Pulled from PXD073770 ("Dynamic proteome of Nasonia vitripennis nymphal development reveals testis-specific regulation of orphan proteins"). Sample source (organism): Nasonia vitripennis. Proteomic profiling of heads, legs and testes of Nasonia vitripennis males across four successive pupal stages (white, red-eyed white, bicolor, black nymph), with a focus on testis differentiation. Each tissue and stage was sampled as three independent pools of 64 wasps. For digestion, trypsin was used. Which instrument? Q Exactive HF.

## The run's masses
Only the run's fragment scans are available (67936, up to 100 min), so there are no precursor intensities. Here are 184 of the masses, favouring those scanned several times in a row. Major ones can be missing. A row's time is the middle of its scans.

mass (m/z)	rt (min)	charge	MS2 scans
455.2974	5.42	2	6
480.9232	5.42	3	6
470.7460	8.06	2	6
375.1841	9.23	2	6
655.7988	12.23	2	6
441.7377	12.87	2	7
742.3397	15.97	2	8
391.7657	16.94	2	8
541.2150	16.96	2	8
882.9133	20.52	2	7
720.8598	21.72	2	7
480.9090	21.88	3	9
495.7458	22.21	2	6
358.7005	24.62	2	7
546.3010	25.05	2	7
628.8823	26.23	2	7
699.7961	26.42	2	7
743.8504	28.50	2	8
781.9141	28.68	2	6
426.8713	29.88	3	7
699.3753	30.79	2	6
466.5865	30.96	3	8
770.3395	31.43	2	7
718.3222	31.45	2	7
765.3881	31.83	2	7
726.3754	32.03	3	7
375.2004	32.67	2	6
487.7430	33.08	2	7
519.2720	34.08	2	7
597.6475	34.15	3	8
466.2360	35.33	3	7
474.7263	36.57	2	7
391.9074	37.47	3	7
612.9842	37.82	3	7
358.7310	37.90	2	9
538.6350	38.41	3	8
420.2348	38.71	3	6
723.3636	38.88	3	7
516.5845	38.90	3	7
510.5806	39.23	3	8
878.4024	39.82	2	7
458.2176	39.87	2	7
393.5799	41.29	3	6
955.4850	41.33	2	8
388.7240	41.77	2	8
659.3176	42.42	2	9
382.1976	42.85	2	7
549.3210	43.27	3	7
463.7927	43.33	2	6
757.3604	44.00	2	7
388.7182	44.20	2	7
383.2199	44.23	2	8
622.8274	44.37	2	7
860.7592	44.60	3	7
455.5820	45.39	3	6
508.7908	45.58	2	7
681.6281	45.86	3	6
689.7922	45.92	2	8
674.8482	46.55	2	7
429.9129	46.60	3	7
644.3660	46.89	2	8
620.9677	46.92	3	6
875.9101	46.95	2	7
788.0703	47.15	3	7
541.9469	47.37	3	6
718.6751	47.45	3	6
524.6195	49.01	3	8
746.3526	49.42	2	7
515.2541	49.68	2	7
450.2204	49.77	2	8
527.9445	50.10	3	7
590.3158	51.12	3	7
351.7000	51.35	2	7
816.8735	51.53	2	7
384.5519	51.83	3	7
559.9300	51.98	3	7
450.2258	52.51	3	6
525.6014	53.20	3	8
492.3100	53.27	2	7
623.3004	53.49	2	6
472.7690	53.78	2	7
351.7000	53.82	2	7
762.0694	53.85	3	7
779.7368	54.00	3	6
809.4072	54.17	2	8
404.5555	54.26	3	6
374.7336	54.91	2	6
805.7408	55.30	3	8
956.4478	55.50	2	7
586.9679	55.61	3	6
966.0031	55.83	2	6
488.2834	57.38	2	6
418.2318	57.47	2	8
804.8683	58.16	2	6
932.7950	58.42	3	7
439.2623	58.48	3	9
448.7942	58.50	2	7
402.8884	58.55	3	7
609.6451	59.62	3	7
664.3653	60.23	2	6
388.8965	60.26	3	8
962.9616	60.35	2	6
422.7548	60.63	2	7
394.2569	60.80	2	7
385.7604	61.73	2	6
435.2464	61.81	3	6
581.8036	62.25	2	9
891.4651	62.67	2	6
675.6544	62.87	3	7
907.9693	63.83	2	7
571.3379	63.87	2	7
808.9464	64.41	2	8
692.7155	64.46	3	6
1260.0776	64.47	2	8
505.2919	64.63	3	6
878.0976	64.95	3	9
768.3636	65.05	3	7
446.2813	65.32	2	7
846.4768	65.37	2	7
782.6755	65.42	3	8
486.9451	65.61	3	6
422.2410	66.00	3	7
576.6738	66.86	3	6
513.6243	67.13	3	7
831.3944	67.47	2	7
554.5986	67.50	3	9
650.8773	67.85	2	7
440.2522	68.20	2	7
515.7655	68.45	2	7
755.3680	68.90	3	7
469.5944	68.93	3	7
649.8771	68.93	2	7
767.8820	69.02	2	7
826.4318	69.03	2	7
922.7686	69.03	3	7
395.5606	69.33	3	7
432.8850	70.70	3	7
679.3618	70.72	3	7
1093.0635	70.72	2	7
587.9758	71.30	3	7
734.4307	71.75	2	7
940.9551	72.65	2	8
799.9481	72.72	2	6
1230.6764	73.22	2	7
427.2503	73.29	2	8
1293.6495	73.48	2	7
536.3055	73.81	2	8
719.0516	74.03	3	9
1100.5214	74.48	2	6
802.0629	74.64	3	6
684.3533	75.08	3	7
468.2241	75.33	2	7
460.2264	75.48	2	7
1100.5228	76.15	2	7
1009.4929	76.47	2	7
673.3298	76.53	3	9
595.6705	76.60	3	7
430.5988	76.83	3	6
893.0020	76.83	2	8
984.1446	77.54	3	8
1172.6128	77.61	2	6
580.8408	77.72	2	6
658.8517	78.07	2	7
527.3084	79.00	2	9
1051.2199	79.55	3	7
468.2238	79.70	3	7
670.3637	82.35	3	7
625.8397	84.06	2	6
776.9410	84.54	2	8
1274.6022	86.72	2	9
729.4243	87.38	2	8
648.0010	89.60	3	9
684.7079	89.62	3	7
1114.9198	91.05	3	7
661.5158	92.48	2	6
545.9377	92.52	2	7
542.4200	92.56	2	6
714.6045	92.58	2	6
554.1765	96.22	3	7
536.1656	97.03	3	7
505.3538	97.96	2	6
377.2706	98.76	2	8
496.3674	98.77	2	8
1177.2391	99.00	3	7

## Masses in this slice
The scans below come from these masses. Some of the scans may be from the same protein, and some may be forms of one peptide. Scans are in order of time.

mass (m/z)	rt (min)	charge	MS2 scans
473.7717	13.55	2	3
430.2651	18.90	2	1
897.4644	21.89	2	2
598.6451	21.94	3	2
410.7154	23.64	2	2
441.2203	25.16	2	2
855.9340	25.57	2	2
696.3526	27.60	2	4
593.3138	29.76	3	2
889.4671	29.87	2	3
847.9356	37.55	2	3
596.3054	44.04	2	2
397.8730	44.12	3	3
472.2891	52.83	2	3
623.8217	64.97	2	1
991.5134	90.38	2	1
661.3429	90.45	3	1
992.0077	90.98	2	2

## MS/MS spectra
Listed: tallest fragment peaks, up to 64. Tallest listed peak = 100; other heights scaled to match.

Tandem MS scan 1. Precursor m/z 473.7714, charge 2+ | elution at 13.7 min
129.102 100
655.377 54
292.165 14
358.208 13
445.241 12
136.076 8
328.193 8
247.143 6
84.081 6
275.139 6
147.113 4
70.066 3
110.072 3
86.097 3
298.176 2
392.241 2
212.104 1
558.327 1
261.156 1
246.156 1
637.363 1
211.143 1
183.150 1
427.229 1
Shortlist:
* YKPISPNK (near certain)
Fragment annotation: 70.066 -> P immonium | 84.081 -> K-NH3 immonium | 86.097 -> L/I immonium | 129.102 -> y1-H2O | 136.076 -> Y immonium | 147.113 -> y1 | 183.150 -> internal PI-CO | 211.143 -> internal PI | 212.104 -> internal PN | 261.156 -> y2 | 275.139 -> b2-NH3 | 292.165 -> b2 | 298.176 -> internal PIS | 328.193 -> y6++ | 358.208 -> y3 | 392.241 -> y7++ | 427.229 -> y4-H2O | 445.241 -> y4 | 558.327 -> y5 | 637.363 -> y6-H2O | 655.377 -> y6

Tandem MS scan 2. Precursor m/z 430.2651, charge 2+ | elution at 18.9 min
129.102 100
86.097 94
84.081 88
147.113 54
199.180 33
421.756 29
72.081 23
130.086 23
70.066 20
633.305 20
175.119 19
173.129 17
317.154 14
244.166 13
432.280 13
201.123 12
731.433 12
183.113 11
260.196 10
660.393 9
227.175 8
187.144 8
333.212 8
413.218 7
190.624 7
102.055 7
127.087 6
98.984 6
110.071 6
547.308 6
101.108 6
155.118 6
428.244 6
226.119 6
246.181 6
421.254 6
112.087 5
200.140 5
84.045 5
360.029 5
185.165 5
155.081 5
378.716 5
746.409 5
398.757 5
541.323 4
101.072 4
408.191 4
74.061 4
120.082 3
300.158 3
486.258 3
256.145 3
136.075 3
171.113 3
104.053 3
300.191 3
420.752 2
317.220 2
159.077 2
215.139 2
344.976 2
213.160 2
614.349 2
Shortlist:
* KAIDVSVK (near certain)
Fragment annotation: 72.081 -> V immonium | 84.081 -> K-NH3 immonium | 86.097 -> L/I immonium | 101.108 -> a1 | 129.102 -> y1-H2O | 130.086 -> y1-NH3 | 147.113 -> y1 | 183.113 -> b2-NH3 | 200.140 -> b2 | 246.181 -> y2 | 333.212 -> y3 | 421.254 -> precursor-H2O++ | 421.756 -> precursor-NH3++ | 428.244 -> b4 | 432.280 -> y4 | 547.308 -> y5 | 614.349 -> b6 | 660.393 -> y6 | 731.433 -> y7

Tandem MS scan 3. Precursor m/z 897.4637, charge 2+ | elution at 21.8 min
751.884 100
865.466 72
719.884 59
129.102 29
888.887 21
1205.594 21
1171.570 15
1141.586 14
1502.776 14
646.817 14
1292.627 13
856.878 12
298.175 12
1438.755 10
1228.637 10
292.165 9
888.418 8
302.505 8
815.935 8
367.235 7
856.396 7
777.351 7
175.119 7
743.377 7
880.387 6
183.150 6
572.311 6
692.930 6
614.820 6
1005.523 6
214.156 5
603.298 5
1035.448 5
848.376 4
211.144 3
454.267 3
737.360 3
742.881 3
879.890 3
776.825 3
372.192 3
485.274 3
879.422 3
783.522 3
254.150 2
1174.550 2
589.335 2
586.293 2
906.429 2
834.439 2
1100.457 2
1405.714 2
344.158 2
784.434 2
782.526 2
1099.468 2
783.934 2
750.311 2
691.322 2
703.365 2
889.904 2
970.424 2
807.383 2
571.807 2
Compared with scan 1, this peptide measures about 847.38 Da heavier. The peaks in common include scan 1's b2. Shifted by that mass, divided by the ion's charge: that scan's y3 to 1205.594 (y10 here), y4 to 1292.627 (y11 here), y5 to 1405.714 (y12 here), y6 to 1502.776 (y13 here), y6++ to 751.884 (y13++ here).
Shortlist:
* YKPISPNKETLNSM[+15.9949]R (near certain)
Fragment annotation: 175.119 -> y1 | 292.165 -> b2 | 298.175 -> internal PIS | 372.192 -> b3-NH3 | 485.274 -> b4-NH3 | 572.311 -> b5-NH3 | 589.335 -> b5 | 603.298 -> y10++ | 614.820 -> y11-CH4SO++ | 646.817 -> y11++ | 703.365 -> y12++ | 719.884 -> y13-CH4SO++ | 737.360 -> y6 | 742.881 -> y13-H2O++ | 743.377 -> y13-NH3++ | 751.884 -> y13++ | 783.934 -> y14-CH4SO++ | 784.434 -> y14-CH4SO++ iso1 | 815.935 -> y14++ | 865.466 -> precursor-CH4SO++ | 1141.586 -> b10-NH3 | 1205.594 -> y10 | 1292.627 -> y11 | 1405.714 -> y12 | 1502.776 -> y13

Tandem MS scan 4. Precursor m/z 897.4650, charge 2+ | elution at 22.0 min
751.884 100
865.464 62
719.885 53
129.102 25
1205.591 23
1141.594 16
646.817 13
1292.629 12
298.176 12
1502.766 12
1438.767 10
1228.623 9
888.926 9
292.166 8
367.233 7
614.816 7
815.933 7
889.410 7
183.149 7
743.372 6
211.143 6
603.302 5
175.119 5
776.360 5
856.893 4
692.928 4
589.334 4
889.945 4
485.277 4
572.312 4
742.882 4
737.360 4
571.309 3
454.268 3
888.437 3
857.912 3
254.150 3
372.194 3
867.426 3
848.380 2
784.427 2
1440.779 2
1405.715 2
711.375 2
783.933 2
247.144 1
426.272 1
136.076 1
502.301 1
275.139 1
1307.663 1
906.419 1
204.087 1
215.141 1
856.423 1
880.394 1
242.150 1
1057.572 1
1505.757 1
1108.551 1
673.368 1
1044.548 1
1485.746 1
Same precursor as scan 3 and at about the same time. Recurring here: that scan's y10, y10++, y11, y11++, y12, y13, y13++ and y14++.
Shortlist:
* YKPISPNKETLNSM[+15.9949]R (near certain)
Fragment annotation: 136.076 -> Y immonium | 175.119 -> y1 | 183.149 -> internal PI-CO | 211.143 -> internal PI | 215.141 -> internal TL | 275.139 -> b2-NH3 | 292.166 -> b2 | 298.176 -> internal PIS | 372.194 -> b3-NH3 | 426.272 -> internal KPIS | 485.277 -> b4-NH3 | 502.301 -> b4 | 572.312 -> b5-NH3 | 589.334 -> b5 | 603.302 -> y10++ | 614.816 -> y11-CH4SO++ | 646.817 -> y11++ | 673.368 -> y6-CH4SO | 719.885 -> y13-CH4SO++ | 737.360 -> y6 | 742.882 -> y13-H2O++ | 743.372 -> y13-NH3++ | 751.884 -> y13++ | 783.933 -> y14-CH4SO++ | 815.933 -> y14++ | 865.464 -> precursor-CH4SO++ | 1044.548 -> y9-CH4SO | 1057.572 -> b9 | 1108.551 -> y9 | 1141.594 -> b10-NH3 | 1205.591 -> y10 | 1228.623 -> y11-CH4SO | 1292.629 -> y11 | 1405.715 -> y12 | 1438.767 -> y13-CH4SO | 1485.746 -> y13-NH3 | 1502.766 -> y13

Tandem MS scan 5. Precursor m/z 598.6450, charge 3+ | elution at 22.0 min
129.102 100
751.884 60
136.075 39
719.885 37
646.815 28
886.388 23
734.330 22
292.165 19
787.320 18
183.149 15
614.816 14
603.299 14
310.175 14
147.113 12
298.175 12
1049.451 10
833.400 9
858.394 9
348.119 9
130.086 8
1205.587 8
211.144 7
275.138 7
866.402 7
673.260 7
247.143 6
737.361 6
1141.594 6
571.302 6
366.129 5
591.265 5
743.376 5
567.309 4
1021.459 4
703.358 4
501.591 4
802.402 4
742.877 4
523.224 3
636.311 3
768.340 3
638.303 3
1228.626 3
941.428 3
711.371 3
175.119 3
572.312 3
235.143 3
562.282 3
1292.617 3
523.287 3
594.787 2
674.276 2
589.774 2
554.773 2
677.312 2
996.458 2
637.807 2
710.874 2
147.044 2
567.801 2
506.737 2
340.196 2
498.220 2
Same neutral mass as scan 3, at another charge and at about the same time. The peaks in common include scan 3's y1, y6, y10, y10++, y11, y11++, y12++ and y13++.
Shortlist:
* YKPISPNKETLNSM[+15.9949]R (near certain)
Fragment annotation: 136.075 -> Y immonium | 175.119 -> y1 | 275.138 -> b2-NH3 | 292.165 -> b2 | 298.175 -> internal PIS | 340.196 -> internal PNK | 501.591 -> y13+++ | 523.224 -> y4 | 554.773 -> y9++ | 571.302 -> b10-NH3++ | 572.312 -> b5-NH3 | 594.787 -> y10-NH3++ | 603.299 -> y10++ | 614.816 -> y11-CH4SO++ | 636.311 -> y5 | 637.807 -> y11-H2O++ | 638.303 -> y11-NH3++ | 646.815 -> y11++ | 703.358 -> y12++ | 719.885 -> y13-CH4SO++ | 737.361 -> y6 | 742.877 -> y13-H2O++ | 743.376 -> y13-NH3++ | 751.884 -> y13++ | 802.402 -> y7-CH4SO | 866.402 -> y7 | 1141.594 -> b10-NH3 | 1205.587 -> y10 | 1228.626 -> y11-CH4SO | 1292.617 -> y11

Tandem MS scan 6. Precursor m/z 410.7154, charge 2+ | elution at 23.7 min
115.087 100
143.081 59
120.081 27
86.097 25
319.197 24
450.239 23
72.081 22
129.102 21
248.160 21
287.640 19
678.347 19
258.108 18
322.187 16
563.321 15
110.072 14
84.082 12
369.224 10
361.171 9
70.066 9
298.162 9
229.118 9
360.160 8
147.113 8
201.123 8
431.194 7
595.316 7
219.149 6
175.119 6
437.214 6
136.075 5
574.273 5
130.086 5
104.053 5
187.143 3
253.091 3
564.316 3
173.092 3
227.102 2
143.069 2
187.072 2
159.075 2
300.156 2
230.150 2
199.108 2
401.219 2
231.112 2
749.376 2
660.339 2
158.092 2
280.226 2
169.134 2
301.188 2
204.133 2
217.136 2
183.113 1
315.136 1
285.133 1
Shortlist:
* AADLMATK (near certain)
Fragment annotation: 84.082 -> K-NH3 immonium | 86.097 -> L/I immonium | 104.053 -> M immonium | 115.087 -> a2 | 129.102 -> y1-H2O | 130.086 -> y1-NH3 | 143.081 -> b2 | 147.113 -> y1 | 159.075 -> internal AD-CO | 173.092 -> internal AT | 187.072 -> internal AD | 201.123 -> internal DL-CO | 229.118 -> internal DL | 230.150 -> y2-H2O | 248.160 -> y2 | 258.108 -> b3 | 300.156 -> internal ADL | 301.188 -> y3-H2O | 319.197 -> y3 | 360.160 -> internal DLM | 431.194 -> internal ADLM | 450.239 -> y4 | 563.321 -> y5 | 660.339 -> y6-H2O | 678.347 -> y6

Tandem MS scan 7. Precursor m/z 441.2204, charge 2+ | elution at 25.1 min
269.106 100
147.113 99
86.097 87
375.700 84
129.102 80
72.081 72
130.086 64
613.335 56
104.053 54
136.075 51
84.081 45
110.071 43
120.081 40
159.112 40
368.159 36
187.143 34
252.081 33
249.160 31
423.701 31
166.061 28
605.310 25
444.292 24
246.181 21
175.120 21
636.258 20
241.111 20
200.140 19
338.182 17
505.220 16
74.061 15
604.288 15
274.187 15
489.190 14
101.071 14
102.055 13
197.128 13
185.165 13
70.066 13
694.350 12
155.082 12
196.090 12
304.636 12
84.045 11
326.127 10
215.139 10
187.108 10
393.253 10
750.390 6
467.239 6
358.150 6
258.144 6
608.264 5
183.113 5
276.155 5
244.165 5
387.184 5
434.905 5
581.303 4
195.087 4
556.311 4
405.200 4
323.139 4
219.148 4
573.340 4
Shortlist:
* MHGYFVK (near certain)
Fragment annotation: 72.081 -> V immonium | 84.081 -> K-NH3 immonium | 104.053 -> M immonium | 110.071 -> H immonium | 120.081 -> F immonium | 129.102 -> y1-H2O | 130.086 -> y1-NH3 | 136.075 -> Y immonium | 147.113 -> y1 | 195.087 -> internal HG | 241.111 -> a2 | 246.181 -> y2 | 269.106 -> b2 | 326.127 -> b3 | 358.150 -> internal HGY | 368.159 -> internal GYF | 375.700 -> y6++ | 393.253 -> y3 | 489.190 -> b4 | 505.220 -> internal HGYF | 556.311 -> y4 | 608.264 -> a5 | 613.335 -> y5 | 636.258 -> b5 | 750.390 -> y6

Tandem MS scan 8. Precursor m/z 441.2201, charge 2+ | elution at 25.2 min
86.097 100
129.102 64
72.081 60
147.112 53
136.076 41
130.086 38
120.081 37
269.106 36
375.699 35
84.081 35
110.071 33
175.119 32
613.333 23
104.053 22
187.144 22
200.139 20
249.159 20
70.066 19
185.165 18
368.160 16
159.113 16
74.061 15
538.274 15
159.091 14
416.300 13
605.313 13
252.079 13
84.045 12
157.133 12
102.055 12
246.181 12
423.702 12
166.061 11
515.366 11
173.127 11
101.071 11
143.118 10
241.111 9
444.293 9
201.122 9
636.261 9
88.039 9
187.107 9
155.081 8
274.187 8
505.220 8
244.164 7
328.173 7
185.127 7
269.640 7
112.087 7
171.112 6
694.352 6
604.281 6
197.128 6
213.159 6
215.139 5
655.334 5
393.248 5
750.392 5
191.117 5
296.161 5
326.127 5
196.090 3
Same precursor as scan 7 and at about the same time. Recurring here: that scan's b3, b5, y1, y2, y3, y5, y6 and y6++.
Shortlist:
* MHGYFVK (near certain)
Fragment annotation: 72.081 -> V immonium | 84.081 -> K-NH3 immonium | 104.053 -> M immonium | 110.071 -> H immonium | 120.081 -> F immonium | 129.102 -> y1-H2O | 130.086 -> y1-NH3 | 136.076 -> Y immonium | 147.112 -> y1 | 241.111 -> a2 | 246.181 -> y2 | 269.106 -> b2 | 326.127 -> b3 | 368.160 -> internal GYF | 375.699 -> y6++ | 393.248 -> y3 | 505.220 -> internal HGYF | 613.333 -> y5 | 636.261 -> b5 | 750.392 -> y6

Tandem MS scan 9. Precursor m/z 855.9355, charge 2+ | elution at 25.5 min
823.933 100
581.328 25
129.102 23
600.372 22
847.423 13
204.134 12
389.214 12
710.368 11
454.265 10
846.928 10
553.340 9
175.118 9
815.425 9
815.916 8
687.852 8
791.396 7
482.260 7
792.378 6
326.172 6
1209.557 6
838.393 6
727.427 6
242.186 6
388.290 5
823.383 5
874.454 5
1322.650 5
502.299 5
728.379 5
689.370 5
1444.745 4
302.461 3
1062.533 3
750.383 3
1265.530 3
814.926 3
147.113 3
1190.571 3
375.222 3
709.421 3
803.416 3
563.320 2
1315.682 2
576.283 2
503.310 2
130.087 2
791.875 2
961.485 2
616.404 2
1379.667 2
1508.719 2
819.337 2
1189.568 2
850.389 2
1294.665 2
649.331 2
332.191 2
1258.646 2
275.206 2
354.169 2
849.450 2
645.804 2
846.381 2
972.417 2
Shortlist:
* YRQQLNASTM[+15.9949]LGQGK (near certain)
Fragment annotation: 129.102 -> y1-H2O | 130.087 -> y1-NH3 | 147.113 -> y1 | 204.134 -> y2 | 332.191 -> y3 | 389.214 -> y4 | 502.299 -> y5 | 576.283 -> b4 | 649.331 -> y6 | 689.370 -> b5 | 750.383 -> y7 | 803.416 -> b6 | 823.933 -> precursor-CH4SO++ | 846.928 -> precursor-H2O++ | 847.423 -> precursor-NH3++ | 874.454 -> b7 | 961.485 -> b8 | 1062.533 -> b9 | 1209.557 -> b10 | 1258.646 -> b11-CH4SO | 1315.682 -> b12-CH4SO | 1322.650 -> b11 | 1379.667 -> b12

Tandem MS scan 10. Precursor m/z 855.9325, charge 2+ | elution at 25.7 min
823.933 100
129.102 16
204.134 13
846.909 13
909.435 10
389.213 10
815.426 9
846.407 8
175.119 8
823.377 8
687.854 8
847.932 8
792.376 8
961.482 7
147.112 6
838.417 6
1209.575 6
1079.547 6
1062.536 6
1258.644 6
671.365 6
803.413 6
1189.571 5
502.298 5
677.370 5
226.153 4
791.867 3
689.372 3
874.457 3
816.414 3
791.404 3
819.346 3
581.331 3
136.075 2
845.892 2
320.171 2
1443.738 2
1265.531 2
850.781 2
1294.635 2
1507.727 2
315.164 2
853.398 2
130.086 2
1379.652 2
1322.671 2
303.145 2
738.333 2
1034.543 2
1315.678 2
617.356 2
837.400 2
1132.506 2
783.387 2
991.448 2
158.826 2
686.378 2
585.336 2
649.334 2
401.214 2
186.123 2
Same precursor as scan 9 and at about the same time. Recurring here: scan 9's b9, b10, b12, y1, y2, y4, y5 and y6.
Shortlist:
* YRQQLNASTM[+15.9949]LGQGK (near certain)
Fragment annotation: 129.102 -> y1-H2O | 130.086 -> y1-NH3 | 136.075 -> Y immonium | 147.112 -> y1 | 186.123 -> y2-H2O | 204.134 -> y2 | 303.145 -> b2-NH3 | 315.164 -> y3-NH3 | 320.171 -> b2 | 389.213 -> y4 | 502.298 -> y5 | 585.336 -> y6-CH4SO | 649.334 -> y6 | 671.365 -> b5-H2O | 686.378 -> y7-CH4SO | 689.372 -> b5 | 803.413 -> b6 | 823.933 -> precursor-CH4SO++ | 837.400 -> y8 | 874.457 -> b7 | 961.482 -> b8 | 1034.543 -> a9 | 1062.536 -> b9 | 1209.575 -> b10 | 1258.644 -> b11-CH4SO | 1315.678 -> b12-CH4SO | 1379.652 -> b12 | 1443.738 -> b13-CH4SO | 1507.727 -> b13

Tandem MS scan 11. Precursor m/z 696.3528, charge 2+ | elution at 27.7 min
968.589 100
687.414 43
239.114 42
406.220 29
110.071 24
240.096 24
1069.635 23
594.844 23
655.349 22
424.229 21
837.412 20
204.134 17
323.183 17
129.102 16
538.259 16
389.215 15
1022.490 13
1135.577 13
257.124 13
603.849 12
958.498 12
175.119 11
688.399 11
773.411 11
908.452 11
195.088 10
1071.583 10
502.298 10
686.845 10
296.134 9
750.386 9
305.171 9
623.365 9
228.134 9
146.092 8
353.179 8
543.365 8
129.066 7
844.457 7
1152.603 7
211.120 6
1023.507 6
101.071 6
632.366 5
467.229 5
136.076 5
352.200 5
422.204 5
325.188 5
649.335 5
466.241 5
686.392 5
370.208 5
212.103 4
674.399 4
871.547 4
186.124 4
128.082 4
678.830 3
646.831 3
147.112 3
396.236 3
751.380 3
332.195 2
Compared with scan 10, the neutral mass is about 319.16 Da lighter. Recurring here: that scan's y1, y2, y4, y5, y6 and y8. Shifted by that mass: scan 10's b5 to 370.208 (b3 here).
Shortlist:
* QQLNASTM[+15.9949]LGQGK (near certain)
Fragment annotation: 101.071 -> a1 | 129.102 -> y1-H2O | 147.112 -> y1 | 204.134 -> y2 | 239.114 -> b2-H2O | 240.096 -> b2-NH3 | 257.124 -> b2 | 332.195 -> y3 | 352.200 -> b3-H2O | 353.179 -> b3-NH3 | 370.208 -> b3 | 389.215 -> y4 | 466.241 -> b4-H2O | 467.229 -> b4-NH3 | 502.298 -> y5 | 538.259 -> b5-NH3 | 649.335 -> y6 | 750.386 -> y7 | 773.411 -> y8-CH4SO | 837.412 -> y8 | 844.457 -> y9-CH4SO | 908.452 -> y9 | 958.498 -> y10-CH4SO | 1022.490 -> y10 | 1071.583 -> y11-CH4SO | 1135.577 -> y11
Probably mixed in: KGHTPSQIGVVLR (2+), giving 175.119 -> y1 | 186.124 -> b2 | 323.183 -> b3 | 424.229 -> b4 | 543.365 -> y5 | 968.589 -> y9 | 1069.635 -> y10

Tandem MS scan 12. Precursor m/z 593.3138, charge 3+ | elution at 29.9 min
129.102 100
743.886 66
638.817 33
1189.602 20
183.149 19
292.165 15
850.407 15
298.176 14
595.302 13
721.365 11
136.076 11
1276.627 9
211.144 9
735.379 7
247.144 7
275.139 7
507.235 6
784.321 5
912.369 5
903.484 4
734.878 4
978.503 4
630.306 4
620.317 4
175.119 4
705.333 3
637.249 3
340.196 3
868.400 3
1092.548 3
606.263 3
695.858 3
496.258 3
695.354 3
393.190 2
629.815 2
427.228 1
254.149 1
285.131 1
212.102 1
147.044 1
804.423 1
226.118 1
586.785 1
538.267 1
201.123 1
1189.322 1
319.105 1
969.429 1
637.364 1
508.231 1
Compared with scan 3, the neutral mass is about 15.99 Da lighter. The peaks in common include scan 3's b2 and y1. Moved by the same mass, divided by the ion's charge: scan 3's y6 to 721.365, y10 to 1189.602, y10++ to 595.302, y11 to 1276.627, y11++ to 638.817.
Shortlist:
* YKPISPNKETLNSMR (near certain)
Fragment annotation: 136.076 -> Y immonium | 175.119 -> y1 | 183.149 -> internal PI-CO | 201.123 -> internal IS | 211.144 -> internal PI | 212.102 -> internal PN | 275.139 -> b2-NH3 | 292.165 -> b2 | 298.176 -> internal PIS | 340.196 -> internal PNK | 393.190 -> y3 | 427.228 -> internal SPNK | 496.258 -> y13+++ | 507.235 -> y4 | 538.267 -> y9-NH3++ | 586.785 -> y10-NH3++ | 595.302 -> y10++ | 620.317 -> y5 | 629.815 -> y11-H2O++ | 630.306 -> y11-NH3++ | 637.364 -> internal PISPNK | 638.817 -> y11++ | 695.354 -> y12++ | 695.858 -> y12++ iso1 | 721.365 -> y6 | 734.878 -> y13-H2O++ | 735.379 -> y13-NH3++ | 743.886 -> y13++ | 850.407 -> y7 | 978.503 -> y8 | 1092.548 -> y9 | 1189.602 -> y10 | 1276.627 -> y11
Probably mixed in: C[+57.0215]GTYVNMEGR (2+), giving 319.105 -> b3 | 606.263 -> y5 | 705.333 -> y6 | 868.400 -> y7

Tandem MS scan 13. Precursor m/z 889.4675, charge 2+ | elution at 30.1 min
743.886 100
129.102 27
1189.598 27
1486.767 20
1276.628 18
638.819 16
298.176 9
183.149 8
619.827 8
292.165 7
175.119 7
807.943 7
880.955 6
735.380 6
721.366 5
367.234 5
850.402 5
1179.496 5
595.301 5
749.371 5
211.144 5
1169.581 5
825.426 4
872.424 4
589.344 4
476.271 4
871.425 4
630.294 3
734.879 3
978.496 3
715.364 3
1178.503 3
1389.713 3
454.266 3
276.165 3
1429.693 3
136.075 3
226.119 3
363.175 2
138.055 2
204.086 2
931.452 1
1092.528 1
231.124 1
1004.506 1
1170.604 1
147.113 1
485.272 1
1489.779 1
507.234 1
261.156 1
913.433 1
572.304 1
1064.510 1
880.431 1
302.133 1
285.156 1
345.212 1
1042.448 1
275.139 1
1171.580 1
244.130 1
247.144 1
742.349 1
Same neutral mass as scan 12, at another charge and at about the same time. The peaks in common include that scan's y6, y7, y8, y10, y10++, y11, y11++ and y13++.
Shortlist:
* YKPISPNKETLNSMR (near certain)
Fragment annotation: 136.075 -> Y immonium | 175.119 -> y1 | 183.149 -> internal PI-CO | 211.144 -> internal PI | 275.139 -> b2-NH3 | 292.165 -> b2 | 298.176 -> internal PIS | 485.272 -> b4-NH3 | 507.234 -> y4 | 572.304 -> b5-NH3 | 595.301 -> y10++ | 638.819 -> y11++ | 721.366 -> y6 | 734.879 -> y13-H2O++ | 735.380 -> y13-NH3++ | 743.886 -> y13++ | 850.402 -> y7 | 880.955 -> precursor-NH3++ | 978.496 -> y8 | 1171.580 -> y10-H2O | 1189.598 -> y10 | 1276.628 -> y11 | 1389.713 -> y12 | 1486.767 -> y13

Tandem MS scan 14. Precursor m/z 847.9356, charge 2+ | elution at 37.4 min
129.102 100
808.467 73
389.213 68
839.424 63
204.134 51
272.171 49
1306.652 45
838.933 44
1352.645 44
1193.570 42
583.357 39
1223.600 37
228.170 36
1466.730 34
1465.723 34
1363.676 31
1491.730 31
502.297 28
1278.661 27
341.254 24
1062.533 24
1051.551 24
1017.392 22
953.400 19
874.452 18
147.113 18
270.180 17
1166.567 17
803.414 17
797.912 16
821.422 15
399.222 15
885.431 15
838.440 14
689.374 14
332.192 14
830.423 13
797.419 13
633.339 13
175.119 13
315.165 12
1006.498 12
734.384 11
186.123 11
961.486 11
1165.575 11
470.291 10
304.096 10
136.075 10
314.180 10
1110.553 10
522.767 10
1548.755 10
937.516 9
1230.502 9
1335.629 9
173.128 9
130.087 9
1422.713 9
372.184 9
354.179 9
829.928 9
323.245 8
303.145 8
Compared with scan 10, this peptide measures about 15.99 Da lighter. Recurring here: scan 10's b6, b7, b8, b9, y1, y2, y4 and y5. Shifted by that mass: scan 10's b10 to 1193.570, b12 to 1363.676, b13 to 1491.730, y6 to 633.339, y8 to 821.422.
Shortlist:
* YRQQLNASTMLGQGK (near certain)
Fragment annotation: 129.102 -> y1-H2O | 130.087 -> y1-NH3 | 136.075 -> Y immonium | 147.113 -> y1 | 186.123 -> y2-H2O | 204.134 -> y2 | 303.145 -> b2-NH3 | 314.180 -> y3-H2O | 315.165 -> y3-NH3 | 332.192 -> y3 | 372.184 -> y4-NH3 | 389.213 -> y4 | 502.297 -> y5 | 522.767 -> b9-H2O++ | 633.339 -> y6 | 689.374 -> b5 | 734.384 -> y7 | 803.414 -> b6 | 821.422 -> y8 | 838.933 -> precursor-H2O++ | 839.424 -> precursor-NH3++ | 874.452 -> b7 | 961.486 -> b8 | 1006.498 -> y10 | 1062.533 -> b9 | 1165.575 -> a10 | 1193.570 -> b10 | 1278.661 -> a11 | 1306.652 -> b11 | 1363.676 -> b12 | 1491.730 -> b13 | 1548.755 -> b14

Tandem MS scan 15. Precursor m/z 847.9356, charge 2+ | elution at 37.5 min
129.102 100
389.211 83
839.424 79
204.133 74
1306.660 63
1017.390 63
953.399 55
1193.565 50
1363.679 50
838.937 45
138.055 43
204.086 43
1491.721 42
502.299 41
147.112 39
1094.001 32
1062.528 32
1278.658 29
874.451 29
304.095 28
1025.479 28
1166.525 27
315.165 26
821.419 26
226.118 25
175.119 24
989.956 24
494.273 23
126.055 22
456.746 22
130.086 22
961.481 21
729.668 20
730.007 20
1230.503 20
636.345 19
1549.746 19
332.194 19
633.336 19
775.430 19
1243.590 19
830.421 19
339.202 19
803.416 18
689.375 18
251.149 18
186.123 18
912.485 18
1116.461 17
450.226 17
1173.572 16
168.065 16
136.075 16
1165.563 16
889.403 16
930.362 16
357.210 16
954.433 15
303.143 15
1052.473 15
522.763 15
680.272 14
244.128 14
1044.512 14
The same precursor as scan 14 and at about the same time. Recurring here: that scan's b13, y1, y2, y3, y4, y5, y6 and y8.
Shortlist:
* YRQQLNASTMLGQGK (near certain)
Fragment annotation: 129.102 -> y1-H2O | 130.086 -> y1-NH3 | 136.075 -> Y immonium | 147.112 -> y1 | 186.123 -> y2-H2O | 204.133 -> y2 | 303.143 -> b2-NH3 | 315.165 -> y3-NH3 | 332.194 -> y3 | 389.211 -> y4 | 502.299 -> y5 | 522.763 -> b9-H2O++ | 633.336 -> y6 | 689.375 -> b5 | 803.416 -> b6 | 821.419 -> y8 | 838.937 -> precursor-H2O++ | 839.424 -> precursor-NH3++ | 874.451 -> b7 | 961.481 -> b8 | 1044.512 -> b9-H2O | 1062.528 -> b9 | 1193.565 -> b10 | 1278.658 -> a11 | 1306.660 -> b11 | 1363.679 -> b12 | 1491.721 -> b13
Probably mixed in: DKIHAAGFMTEVDTDHGDTLNKK (3+), giving 244.128 -> b2 | 357.210 -> b3 | 494.273 -> b4 | 636.345 -> b6 | 775.430 -> y7 | 912.485 -> y8 | 1243.590 -> y11

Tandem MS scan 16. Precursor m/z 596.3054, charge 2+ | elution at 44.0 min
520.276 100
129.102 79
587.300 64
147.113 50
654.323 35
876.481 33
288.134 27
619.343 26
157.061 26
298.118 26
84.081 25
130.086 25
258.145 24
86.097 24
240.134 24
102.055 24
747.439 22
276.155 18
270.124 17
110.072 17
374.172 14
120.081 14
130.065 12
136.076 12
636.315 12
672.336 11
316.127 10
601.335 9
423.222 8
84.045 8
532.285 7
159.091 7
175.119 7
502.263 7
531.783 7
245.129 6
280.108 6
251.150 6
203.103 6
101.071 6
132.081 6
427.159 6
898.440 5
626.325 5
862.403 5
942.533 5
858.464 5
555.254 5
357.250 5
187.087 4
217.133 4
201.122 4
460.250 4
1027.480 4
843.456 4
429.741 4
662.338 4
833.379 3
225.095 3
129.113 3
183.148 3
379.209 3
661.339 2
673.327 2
Shortlist:
* EWEKVPFEK (near certain)
Fragment annotation: 84.045 -> E-H2O immonium | 84.081 -> K-NH3 immonium | 102.055 -> a1 | 120.081 -> F immonium | 129.102 -> y1-H2O | 130.086 -> y1-NH3 | 147.113 -> y1 | 159.091 -> W immonium | 217.133 -> internal PF-CO | 245.129 -> internal PF | 258.145 -> y2-H2O | 276.155 -> y2 | 288.134 -> a2 | 298.118 -> b2-H2O | 316.127 -> b2 | 374.172 -> internal PFE | 423.222 -> y3 | 427.159 -> b3-H2O | 429.741 -> y7-H2O++ | 502.263 -> y4-H2O | 520.276 -> y4 | 531.783 -> y8++ | 532.285 -> y8++ iso1 | 555.254 -> b4-H2O | 587.300 -> precursor-H2O++ | 601.335 -> y5-H2O | 619.343 -> y5 | 654.323 -> b5-H2O | 672.336 -> b5 | 747.439 -> y6 | 858.464 -> y7-H2O | 876.481 -> y7 | 898.440 -> b7-H2O | 1027.480 -> b8-H2O

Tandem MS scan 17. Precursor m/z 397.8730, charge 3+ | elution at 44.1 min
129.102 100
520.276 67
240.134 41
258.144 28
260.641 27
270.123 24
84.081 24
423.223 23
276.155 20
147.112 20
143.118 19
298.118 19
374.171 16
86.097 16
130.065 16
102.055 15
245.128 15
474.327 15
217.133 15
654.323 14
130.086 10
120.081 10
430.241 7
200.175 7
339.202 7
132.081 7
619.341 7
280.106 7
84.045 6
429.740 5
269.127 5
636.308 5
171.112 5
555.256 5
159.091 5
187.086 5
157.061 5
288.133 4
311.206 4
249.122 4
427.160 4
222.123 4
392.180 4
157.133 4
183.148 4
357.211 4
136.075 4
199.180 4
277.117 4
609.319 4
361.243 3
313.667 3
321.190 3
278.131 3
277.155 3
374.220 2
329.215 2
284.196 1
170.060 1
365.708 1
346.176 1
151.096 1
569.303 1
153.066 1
The same neutral mass as scan 16, at another charge and at about the same time. The peaks in common include that scan's y1, y2, y3, y4 and y5.
Shortlist:
* EWEKVPFEK (near certain)
Fragment annotation: 84.045 -> E-H2O immonium | 84.081 -> K-NH3 immonium | 102.055 -> a1 | 120.081 -> F immonium | 129.102 -> y1-H2O | 130.086 -> y1-NH3 | 147.112 -> y1 | 159.091 -> W immonium | 217.133 -> internal PF-CO | 245.128 -> internal PF | 249.122 -> internal FE-CO | 258.144 -> y2-H2O | 260.641 -> y4++ | 276.155 -> y2 | 277.117 -> internal FE | 278.131 -> b4-H2O++ | 288.133 -> a2 | 298.118 -> b2-H2O | 339.202 -> internal EKV-H2O | 357.211 -> internal EKV | 365.708 -> y6-NH3++ | 374.171 -> internal PFE | 374.220 -> y6++ | 423.223 -> y3 | 427.160 -> b3-H2O | 429.740 -> y7-H2O++ | 520.276 -> y4 | 555.256 -> b4-H2O | 619.341 -> y5 | 654.323 -> b5-H2O

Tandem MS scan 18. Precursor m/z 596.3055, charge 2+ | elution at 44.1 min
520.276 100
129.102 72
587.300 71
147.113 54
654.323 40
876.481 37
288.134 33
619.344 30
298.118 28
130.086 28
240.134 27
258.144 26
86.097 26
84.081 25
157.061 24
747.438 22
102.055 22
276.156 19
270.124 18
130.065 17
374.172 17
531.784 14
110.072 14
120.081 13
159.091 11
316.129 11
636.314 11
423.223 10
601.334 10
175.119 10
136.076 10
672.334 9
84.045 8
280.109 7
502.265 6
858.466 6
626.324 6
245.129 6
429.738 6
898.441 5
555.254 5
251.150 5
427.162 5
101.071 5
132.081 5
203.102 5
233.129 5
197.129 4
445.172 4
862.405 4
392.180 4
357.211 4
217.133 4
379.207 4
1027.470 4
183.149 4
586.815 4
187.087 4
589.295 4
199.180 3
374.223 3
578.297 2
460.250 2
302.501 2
The same precursor as scan 16 and at about the same time. Shared peaks include that scan's y1, y2, y3, y4, y5, y6, y7 and y8++.
Shortlist:
* EWEKVPFEK (near certain)
Fragment annotation: 84.045 -> E-H2O immonium | 84.081 -> K-NH3 immonium | 102.055 -> a1 | 120.081 -> F immonium | 129.102 -> y1-H2O | 130.086 -> y1-NH3 | 147.113 -> y1 | 159.091 -> W immonium | 197.129 -> internal VP | 217.133 -> internal PF-CO | 245.129 -> internal PF | 258.144 -> y2-H2O | 276.156 -> y2 | 288.134 -> a2 | 298.118 -> b2-H2O | 316.129 -> b2 | 357.211 -> internal EKV | 374.172 -> internal PFE | 374.223 -> y6++ | 423.223 -> y3 | 427.162 -> b3-H2O | 429.738 -> y7-H2O++ | 445.172 -> b3 | 502.265 -> y4-H2O | 520.276 -> y4 | 531.784 -> y8++ | 555.254 -> b4-H2O | 587.300 -> precursor-H2O++ | 601.334 -> y5-H2O | 619.344 -> y5 | 654.323 -> b5-H2O | 672.334 -> b5 | 747.438 -> y6 | 858.466 -> y7-H2O | 876.481 -> y7 | 898.441 -> b7-H2O

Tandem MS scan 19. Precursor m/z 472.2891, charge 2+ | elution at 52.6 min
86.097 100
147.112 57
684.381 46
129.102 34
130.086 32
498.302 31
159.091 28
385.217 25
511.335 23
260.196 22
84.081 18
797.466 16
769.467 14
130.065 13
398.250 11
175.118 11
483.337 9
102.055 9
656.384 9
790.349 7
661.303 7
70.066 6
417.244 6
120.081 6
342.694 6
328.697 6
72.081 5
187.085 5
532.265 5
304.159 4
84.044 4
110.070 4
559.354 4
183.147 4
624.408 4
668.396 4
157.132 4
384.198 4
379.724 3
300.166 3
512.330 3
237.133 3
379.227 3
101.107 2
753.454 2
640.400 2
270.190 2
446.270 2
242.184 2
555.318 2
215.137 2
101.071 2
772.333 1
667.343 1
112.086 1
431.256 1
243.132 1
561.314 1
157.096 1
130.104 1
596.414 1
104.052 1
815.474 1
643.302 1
Shortlist:
* RLDIWLK (near certain)
Fragment annotation: 84.081 -> K-NH3 immonium | 86.097 -> L/I immonium | 101.107 -> K immonium | 112.086 -> R-NH3 immonium | 129.102 -> y1-H2O | 130.086 -> y1-NH3 | 130.104 -> y1-H2O iso1 | 147.112 -> y1 | 159.091 -> W immonium | 242.184 -> y2-H2O | 260.196 -> y2 | 270.190 -> b2 | 342.694 -> b5++ | 385.217 -> b3 | 446.270 -> y3 | 498.302 -> b4 | 559.354 -> y4 | 656.384 -> a5 | 684.381 -> b5 | 769.467 -> y6-H2O | 797.466 -> b6

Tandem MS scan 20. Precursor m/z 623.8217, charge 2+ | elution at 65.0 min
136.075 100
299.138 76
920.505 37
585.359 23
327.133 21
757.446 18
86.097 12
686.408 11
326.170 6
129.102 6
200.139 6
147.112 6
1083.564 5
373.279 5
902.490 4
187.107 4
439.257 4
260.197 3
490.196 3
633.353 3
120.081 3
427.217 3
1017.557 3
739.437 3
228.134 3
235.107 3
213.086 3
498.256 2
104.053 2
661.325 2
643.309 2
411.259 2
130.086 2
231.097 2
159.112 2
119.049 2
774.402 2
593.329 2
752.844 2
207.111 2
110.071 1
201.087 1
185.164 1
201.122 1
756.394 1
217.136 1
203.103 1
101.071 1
Shortlist:
* YYYATPDLLK (near certain)
Fragment annotation: 86.097 -> L/I immonium | 129.102 -> y1-H2O | 130.086 -> y1-NH3 | 136.075 -> Y immonium | 147.112 -> y1 | 207.111 -> internal YA-CO | 213.086 -> internal PD | 235.107 -> internal YA | 260.197 -> y2 | 299.138 -> a2 | 326.170 -> internal PDL | 327.133 -> b2 | 373.279 -> y3 | 427.217 -> internal TPDL | 439.257 -> internal PDLL | 490.196 -> b3 | 585.359 -> y5 | 686.408 -> y6 | 739.437 -> y7-H2O | 757.446 -> y7 | 902.490 -> y8-H2O | 920.505 -> y8 | 1083.564 -> y9

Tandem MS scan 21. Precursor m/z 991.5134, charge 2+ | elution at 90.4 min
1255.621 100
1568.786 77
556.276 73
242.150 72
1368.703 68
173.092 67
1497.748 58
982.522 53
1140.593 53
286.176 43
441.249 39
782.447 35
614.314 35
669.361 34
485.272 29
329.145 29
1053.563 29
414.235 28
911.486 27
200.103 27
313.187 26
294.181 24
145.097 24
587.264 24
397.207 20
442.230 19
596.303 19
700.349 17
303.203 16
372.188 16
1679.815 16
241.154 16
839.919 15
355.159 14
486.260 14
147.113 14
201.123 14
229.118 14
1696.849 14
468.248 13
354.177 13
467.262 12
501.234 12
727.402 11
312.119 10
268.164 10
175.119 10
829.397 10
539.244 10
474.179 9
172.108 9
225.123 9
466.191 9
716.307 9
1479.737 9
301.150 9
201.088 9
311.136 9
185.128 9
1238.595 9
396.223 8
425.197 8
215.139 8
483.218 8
Shortlist:
* TAIQAEIDSAAELIDFFK (near certain)
Fragment annotation: 145.097 -> a2 | 147.113 -> y1 | 172.108 -> internal QA-CO | 173.092 -> b2 | 185.128 -> internal AI | 200.103 -> internal QA | 201.088 -> internal AE | 201.123 -> internal ID-CO | 229.118 -> internal ID | 242.150 -> internal IQ | 268.164 -> b3-H2O | 286.176 -> b3 | 294.181 -> y2 | 311.136 -> internal QAE-H2O | 313.187 -> internal AIQ | 329.145 -> internal QAE | 396.223 -> b4-H2O | 397.207 -> b4-NH3 | 414.235 -> b4 | 441.249 -> y3 | 442.230 -> internal IQAE | 467.262 -> b5-H2O | 468.248 -> b5-NH3 | 485.272 -> b5 | 556.276 -> y4 | 596.303 -> b6-H2O | 614.314 -> b6 | 669.361 -> y5 | 727.402 -> b7 | 782.447 -> y6 | 839.919 -> y15-H2O++ | 911.486 -> y7 | 982.522 -> y8 | 1053.563 -> y9 | 1140.593 -> y10 | 1238.595 -> y11-NH3 | 1255.621 -> y11 | 1368.703 -> y12 | 1479.737 -> y13-H2O | 1497.748 -> y13 | 1568.786 -> y14 | 1679.815 -> y15-NH3 | 1696.849 -> y15

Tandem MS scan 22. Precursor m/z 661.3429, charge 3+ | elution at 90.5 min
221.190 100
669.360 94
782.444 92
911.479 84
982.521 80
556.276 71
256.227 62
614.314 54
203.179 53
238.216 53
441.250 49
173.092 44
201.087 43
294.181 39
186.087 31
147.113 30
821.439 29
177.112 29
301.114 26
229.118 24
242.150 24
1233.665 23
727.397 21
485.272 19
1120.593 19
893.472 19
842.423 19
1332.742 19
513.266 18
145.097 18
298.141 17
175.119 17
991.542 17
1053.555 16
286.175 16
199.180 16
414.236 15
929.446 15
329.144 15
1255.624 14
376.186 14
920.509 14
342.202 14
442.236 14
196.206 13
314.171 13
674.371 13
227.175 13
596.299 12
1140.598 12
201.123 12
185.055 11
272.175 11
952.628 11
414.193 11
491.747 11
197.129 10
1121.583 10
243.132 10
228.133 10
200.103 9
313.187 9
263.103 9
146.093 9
The same neutral mass as scan 21, at another charge and at about the same time. Shared peaks include scan 21's y4, y5, y6, y7, y8, y9, y10 and y11.
Shortlist:
* TAIQAEIDSAAELIDFFK (near certain)
Fragment annotation: 145.097 -> a2 | 147.113 -> y1 | 173.092 -> b2 | 199.180 -> internal LI-CO | 200.103 -> internal QA | 201.087 -> internal AE | 201.123 -> internal ID-CO | 227.175 -> internal LI | 229.118 -> internal ID | 242.150 -> internal IQ | 243.132 -> internal EI | 263.103 -> internal DF | 286.175 -> b3 | 294.181 -> y2 | 313.187 -> internal AIQ | 314.171 -> internal AEI | 329.144 -> internal QAE | 342.202 -> internal LID | 376.186 -> internal IDF | 414.236 -> b4 | 441.250 -> y3 | 485.272 -> b5 | 556.276 -> y4 | 596.299 -> b6-H2O | 614.314 -> b6 | 669.360 -> y5 | 727.397 -> b7 | 782.444 -> y6 | 842.423 -> b8 | 893.472 -> y7-H2O | 911.479 -> y7 | 982.521 -> y8 | 1053.555 -> y9 | 1140.598 -> y10 | 1255.624 -> y11

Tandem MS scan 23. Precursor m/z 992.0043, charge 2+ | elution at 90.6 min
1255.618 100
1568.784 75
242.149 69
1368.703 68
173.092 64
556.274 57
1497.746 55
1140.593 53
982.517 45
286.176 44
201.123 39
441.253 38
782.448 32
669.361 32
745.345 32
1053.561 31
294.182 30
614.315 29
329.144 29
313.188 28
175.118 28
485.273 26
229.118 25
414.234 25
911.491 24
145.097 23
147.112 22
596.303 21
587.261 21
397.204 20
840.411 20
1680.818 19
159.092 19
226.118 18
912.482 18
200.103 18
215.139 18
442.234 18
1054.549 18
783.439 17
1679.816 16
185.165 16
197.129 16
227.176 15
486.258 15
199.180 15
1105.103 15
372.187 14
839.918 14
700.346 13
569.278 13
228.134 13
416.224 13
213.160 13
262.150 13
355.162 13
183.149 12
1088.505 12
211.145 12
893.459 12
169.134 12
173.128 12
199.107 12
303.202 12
Shortlist:
* TAIQAEIDSAAELIDFFK isolated at M+1 (near certain)
Fragment annotation: 145.097 -> a2 | 147.112 -> y1 | 173.092 -> b2 | 199.180 -> internal LI-CO | 200.103 -> internal QA | 201.123 -> internal ID-CO | 227.176 -> internal LI | 229.118 -> internal ID | 242.149 -> internal IQ | 286.176 -> b3 | 294.182 -> y2 | 313.188 -> internal AIQ | 329.144 -> internal QAE | 397.204 -> b4-NH3 | 414.234 -> b4 | 441.253 -> y3 | 485.273 -> b5 | 556.274 -> y4 | 596.303 -> b6-H2O | 614.315 -> b6 | 669.361 -> y5 | 782.448 -> y6 | 839.918 -> y15-H2O++ | 840.411 -> y15-NH3++ | 911.491 -> y7 | 982.517 -> y8 | 1053.561 -> y9 | 1140.593 -> y10 | 1255.618 -> y11 | 1368.703 -> y12 | 1497.746 -> y13 | 1568.784 -> y14 | 1679.816 -> y15-NH3 | 1680.818 -> y15-NH3 iso1

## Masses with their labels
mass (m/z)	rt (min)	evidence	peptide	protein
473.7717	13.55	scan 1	YKPISPNK	Multifunctional fusion protein (A0A7M7LJ07)
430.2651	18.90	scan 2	KAIDVSVK	Multifunctional fusion protein (A0A7M7LJ07)
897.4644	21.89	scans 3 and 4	YKPISPNKETLNSM[+15.9949]R	Multifunctional fusion protein (A0A7M7LJ07)
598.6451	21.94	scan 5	YKPISPNKETLNSM[+15.9949]R	Multifunctional fusion protein (A0A7M7LJ07)
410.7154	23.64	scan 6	AADLMATK	Multifunctional fusion protein (A0A7M7LJ07)
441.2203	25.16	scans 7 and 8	MHGYFVK	Multifunctional fusion protein (A0A7M7LJ07)
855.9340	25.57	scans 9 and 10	YRQQLNASTM[+15.9949]LGQGK	Multifunctional fusion protein (A0A7M7LJ07)
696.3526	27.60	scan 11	QQLNASTM[+15.9949]LGQGK	Multifunctional fusion protein (A0A7M7LJ07)
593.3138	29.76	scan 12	YKPISPNKETLNSMR	Multifunctional fusion protein (A0A7M7LJ07)
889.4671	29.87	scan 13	YKPISPNKETLNSMR	Multifunctional fusion protein (A0A7M7LJ07)
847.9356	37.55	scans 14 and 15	YRQQLNASTMLGQGK	Multifunctional fusion protein (A0A7M7LJ07)
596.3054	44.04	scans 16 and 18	EWEKVPFEK	Multifunctional fusion protein (A0A7M7LJ07)
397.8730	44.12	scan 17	EWEKVPFEK	Multifunctional fusion protein (A0A7M7LJ07)
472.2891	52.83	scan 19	RLDIWLK	Multifunctional fusion protein (A0A7M7LJ07)
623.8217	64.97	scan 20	YYYATPDLLK	Multifunctional fusion protein (A0A7M7LJ07)
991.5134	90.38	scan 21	TAIQAEIDSAAELIDFFK	Multifunctional fusion protein (A0A7M7LJ07)
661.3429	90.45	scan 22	TAIQAEIDSAAELIDFFK	Multifunctional fusion protein (A0A7M7LJ07)
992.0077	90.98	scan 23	TAIQAEIDSAAELIDFFK isolated at M+1	Multifunctional fusion protein (A0A7M7LJ07)

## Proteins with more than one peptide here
- Scans 1, 2, 3, 4, 5, 6, 7, 8, 9, 10, 11, 12, 13, 14, 15, 16, 17, 18, 19, 20, 21, 22 and 23: 11 peptides of Multifunctional fusion protein (A0A7M7LJ07). These scans cover residues 98-115, 119-182 and 187-201 of its 568 residues.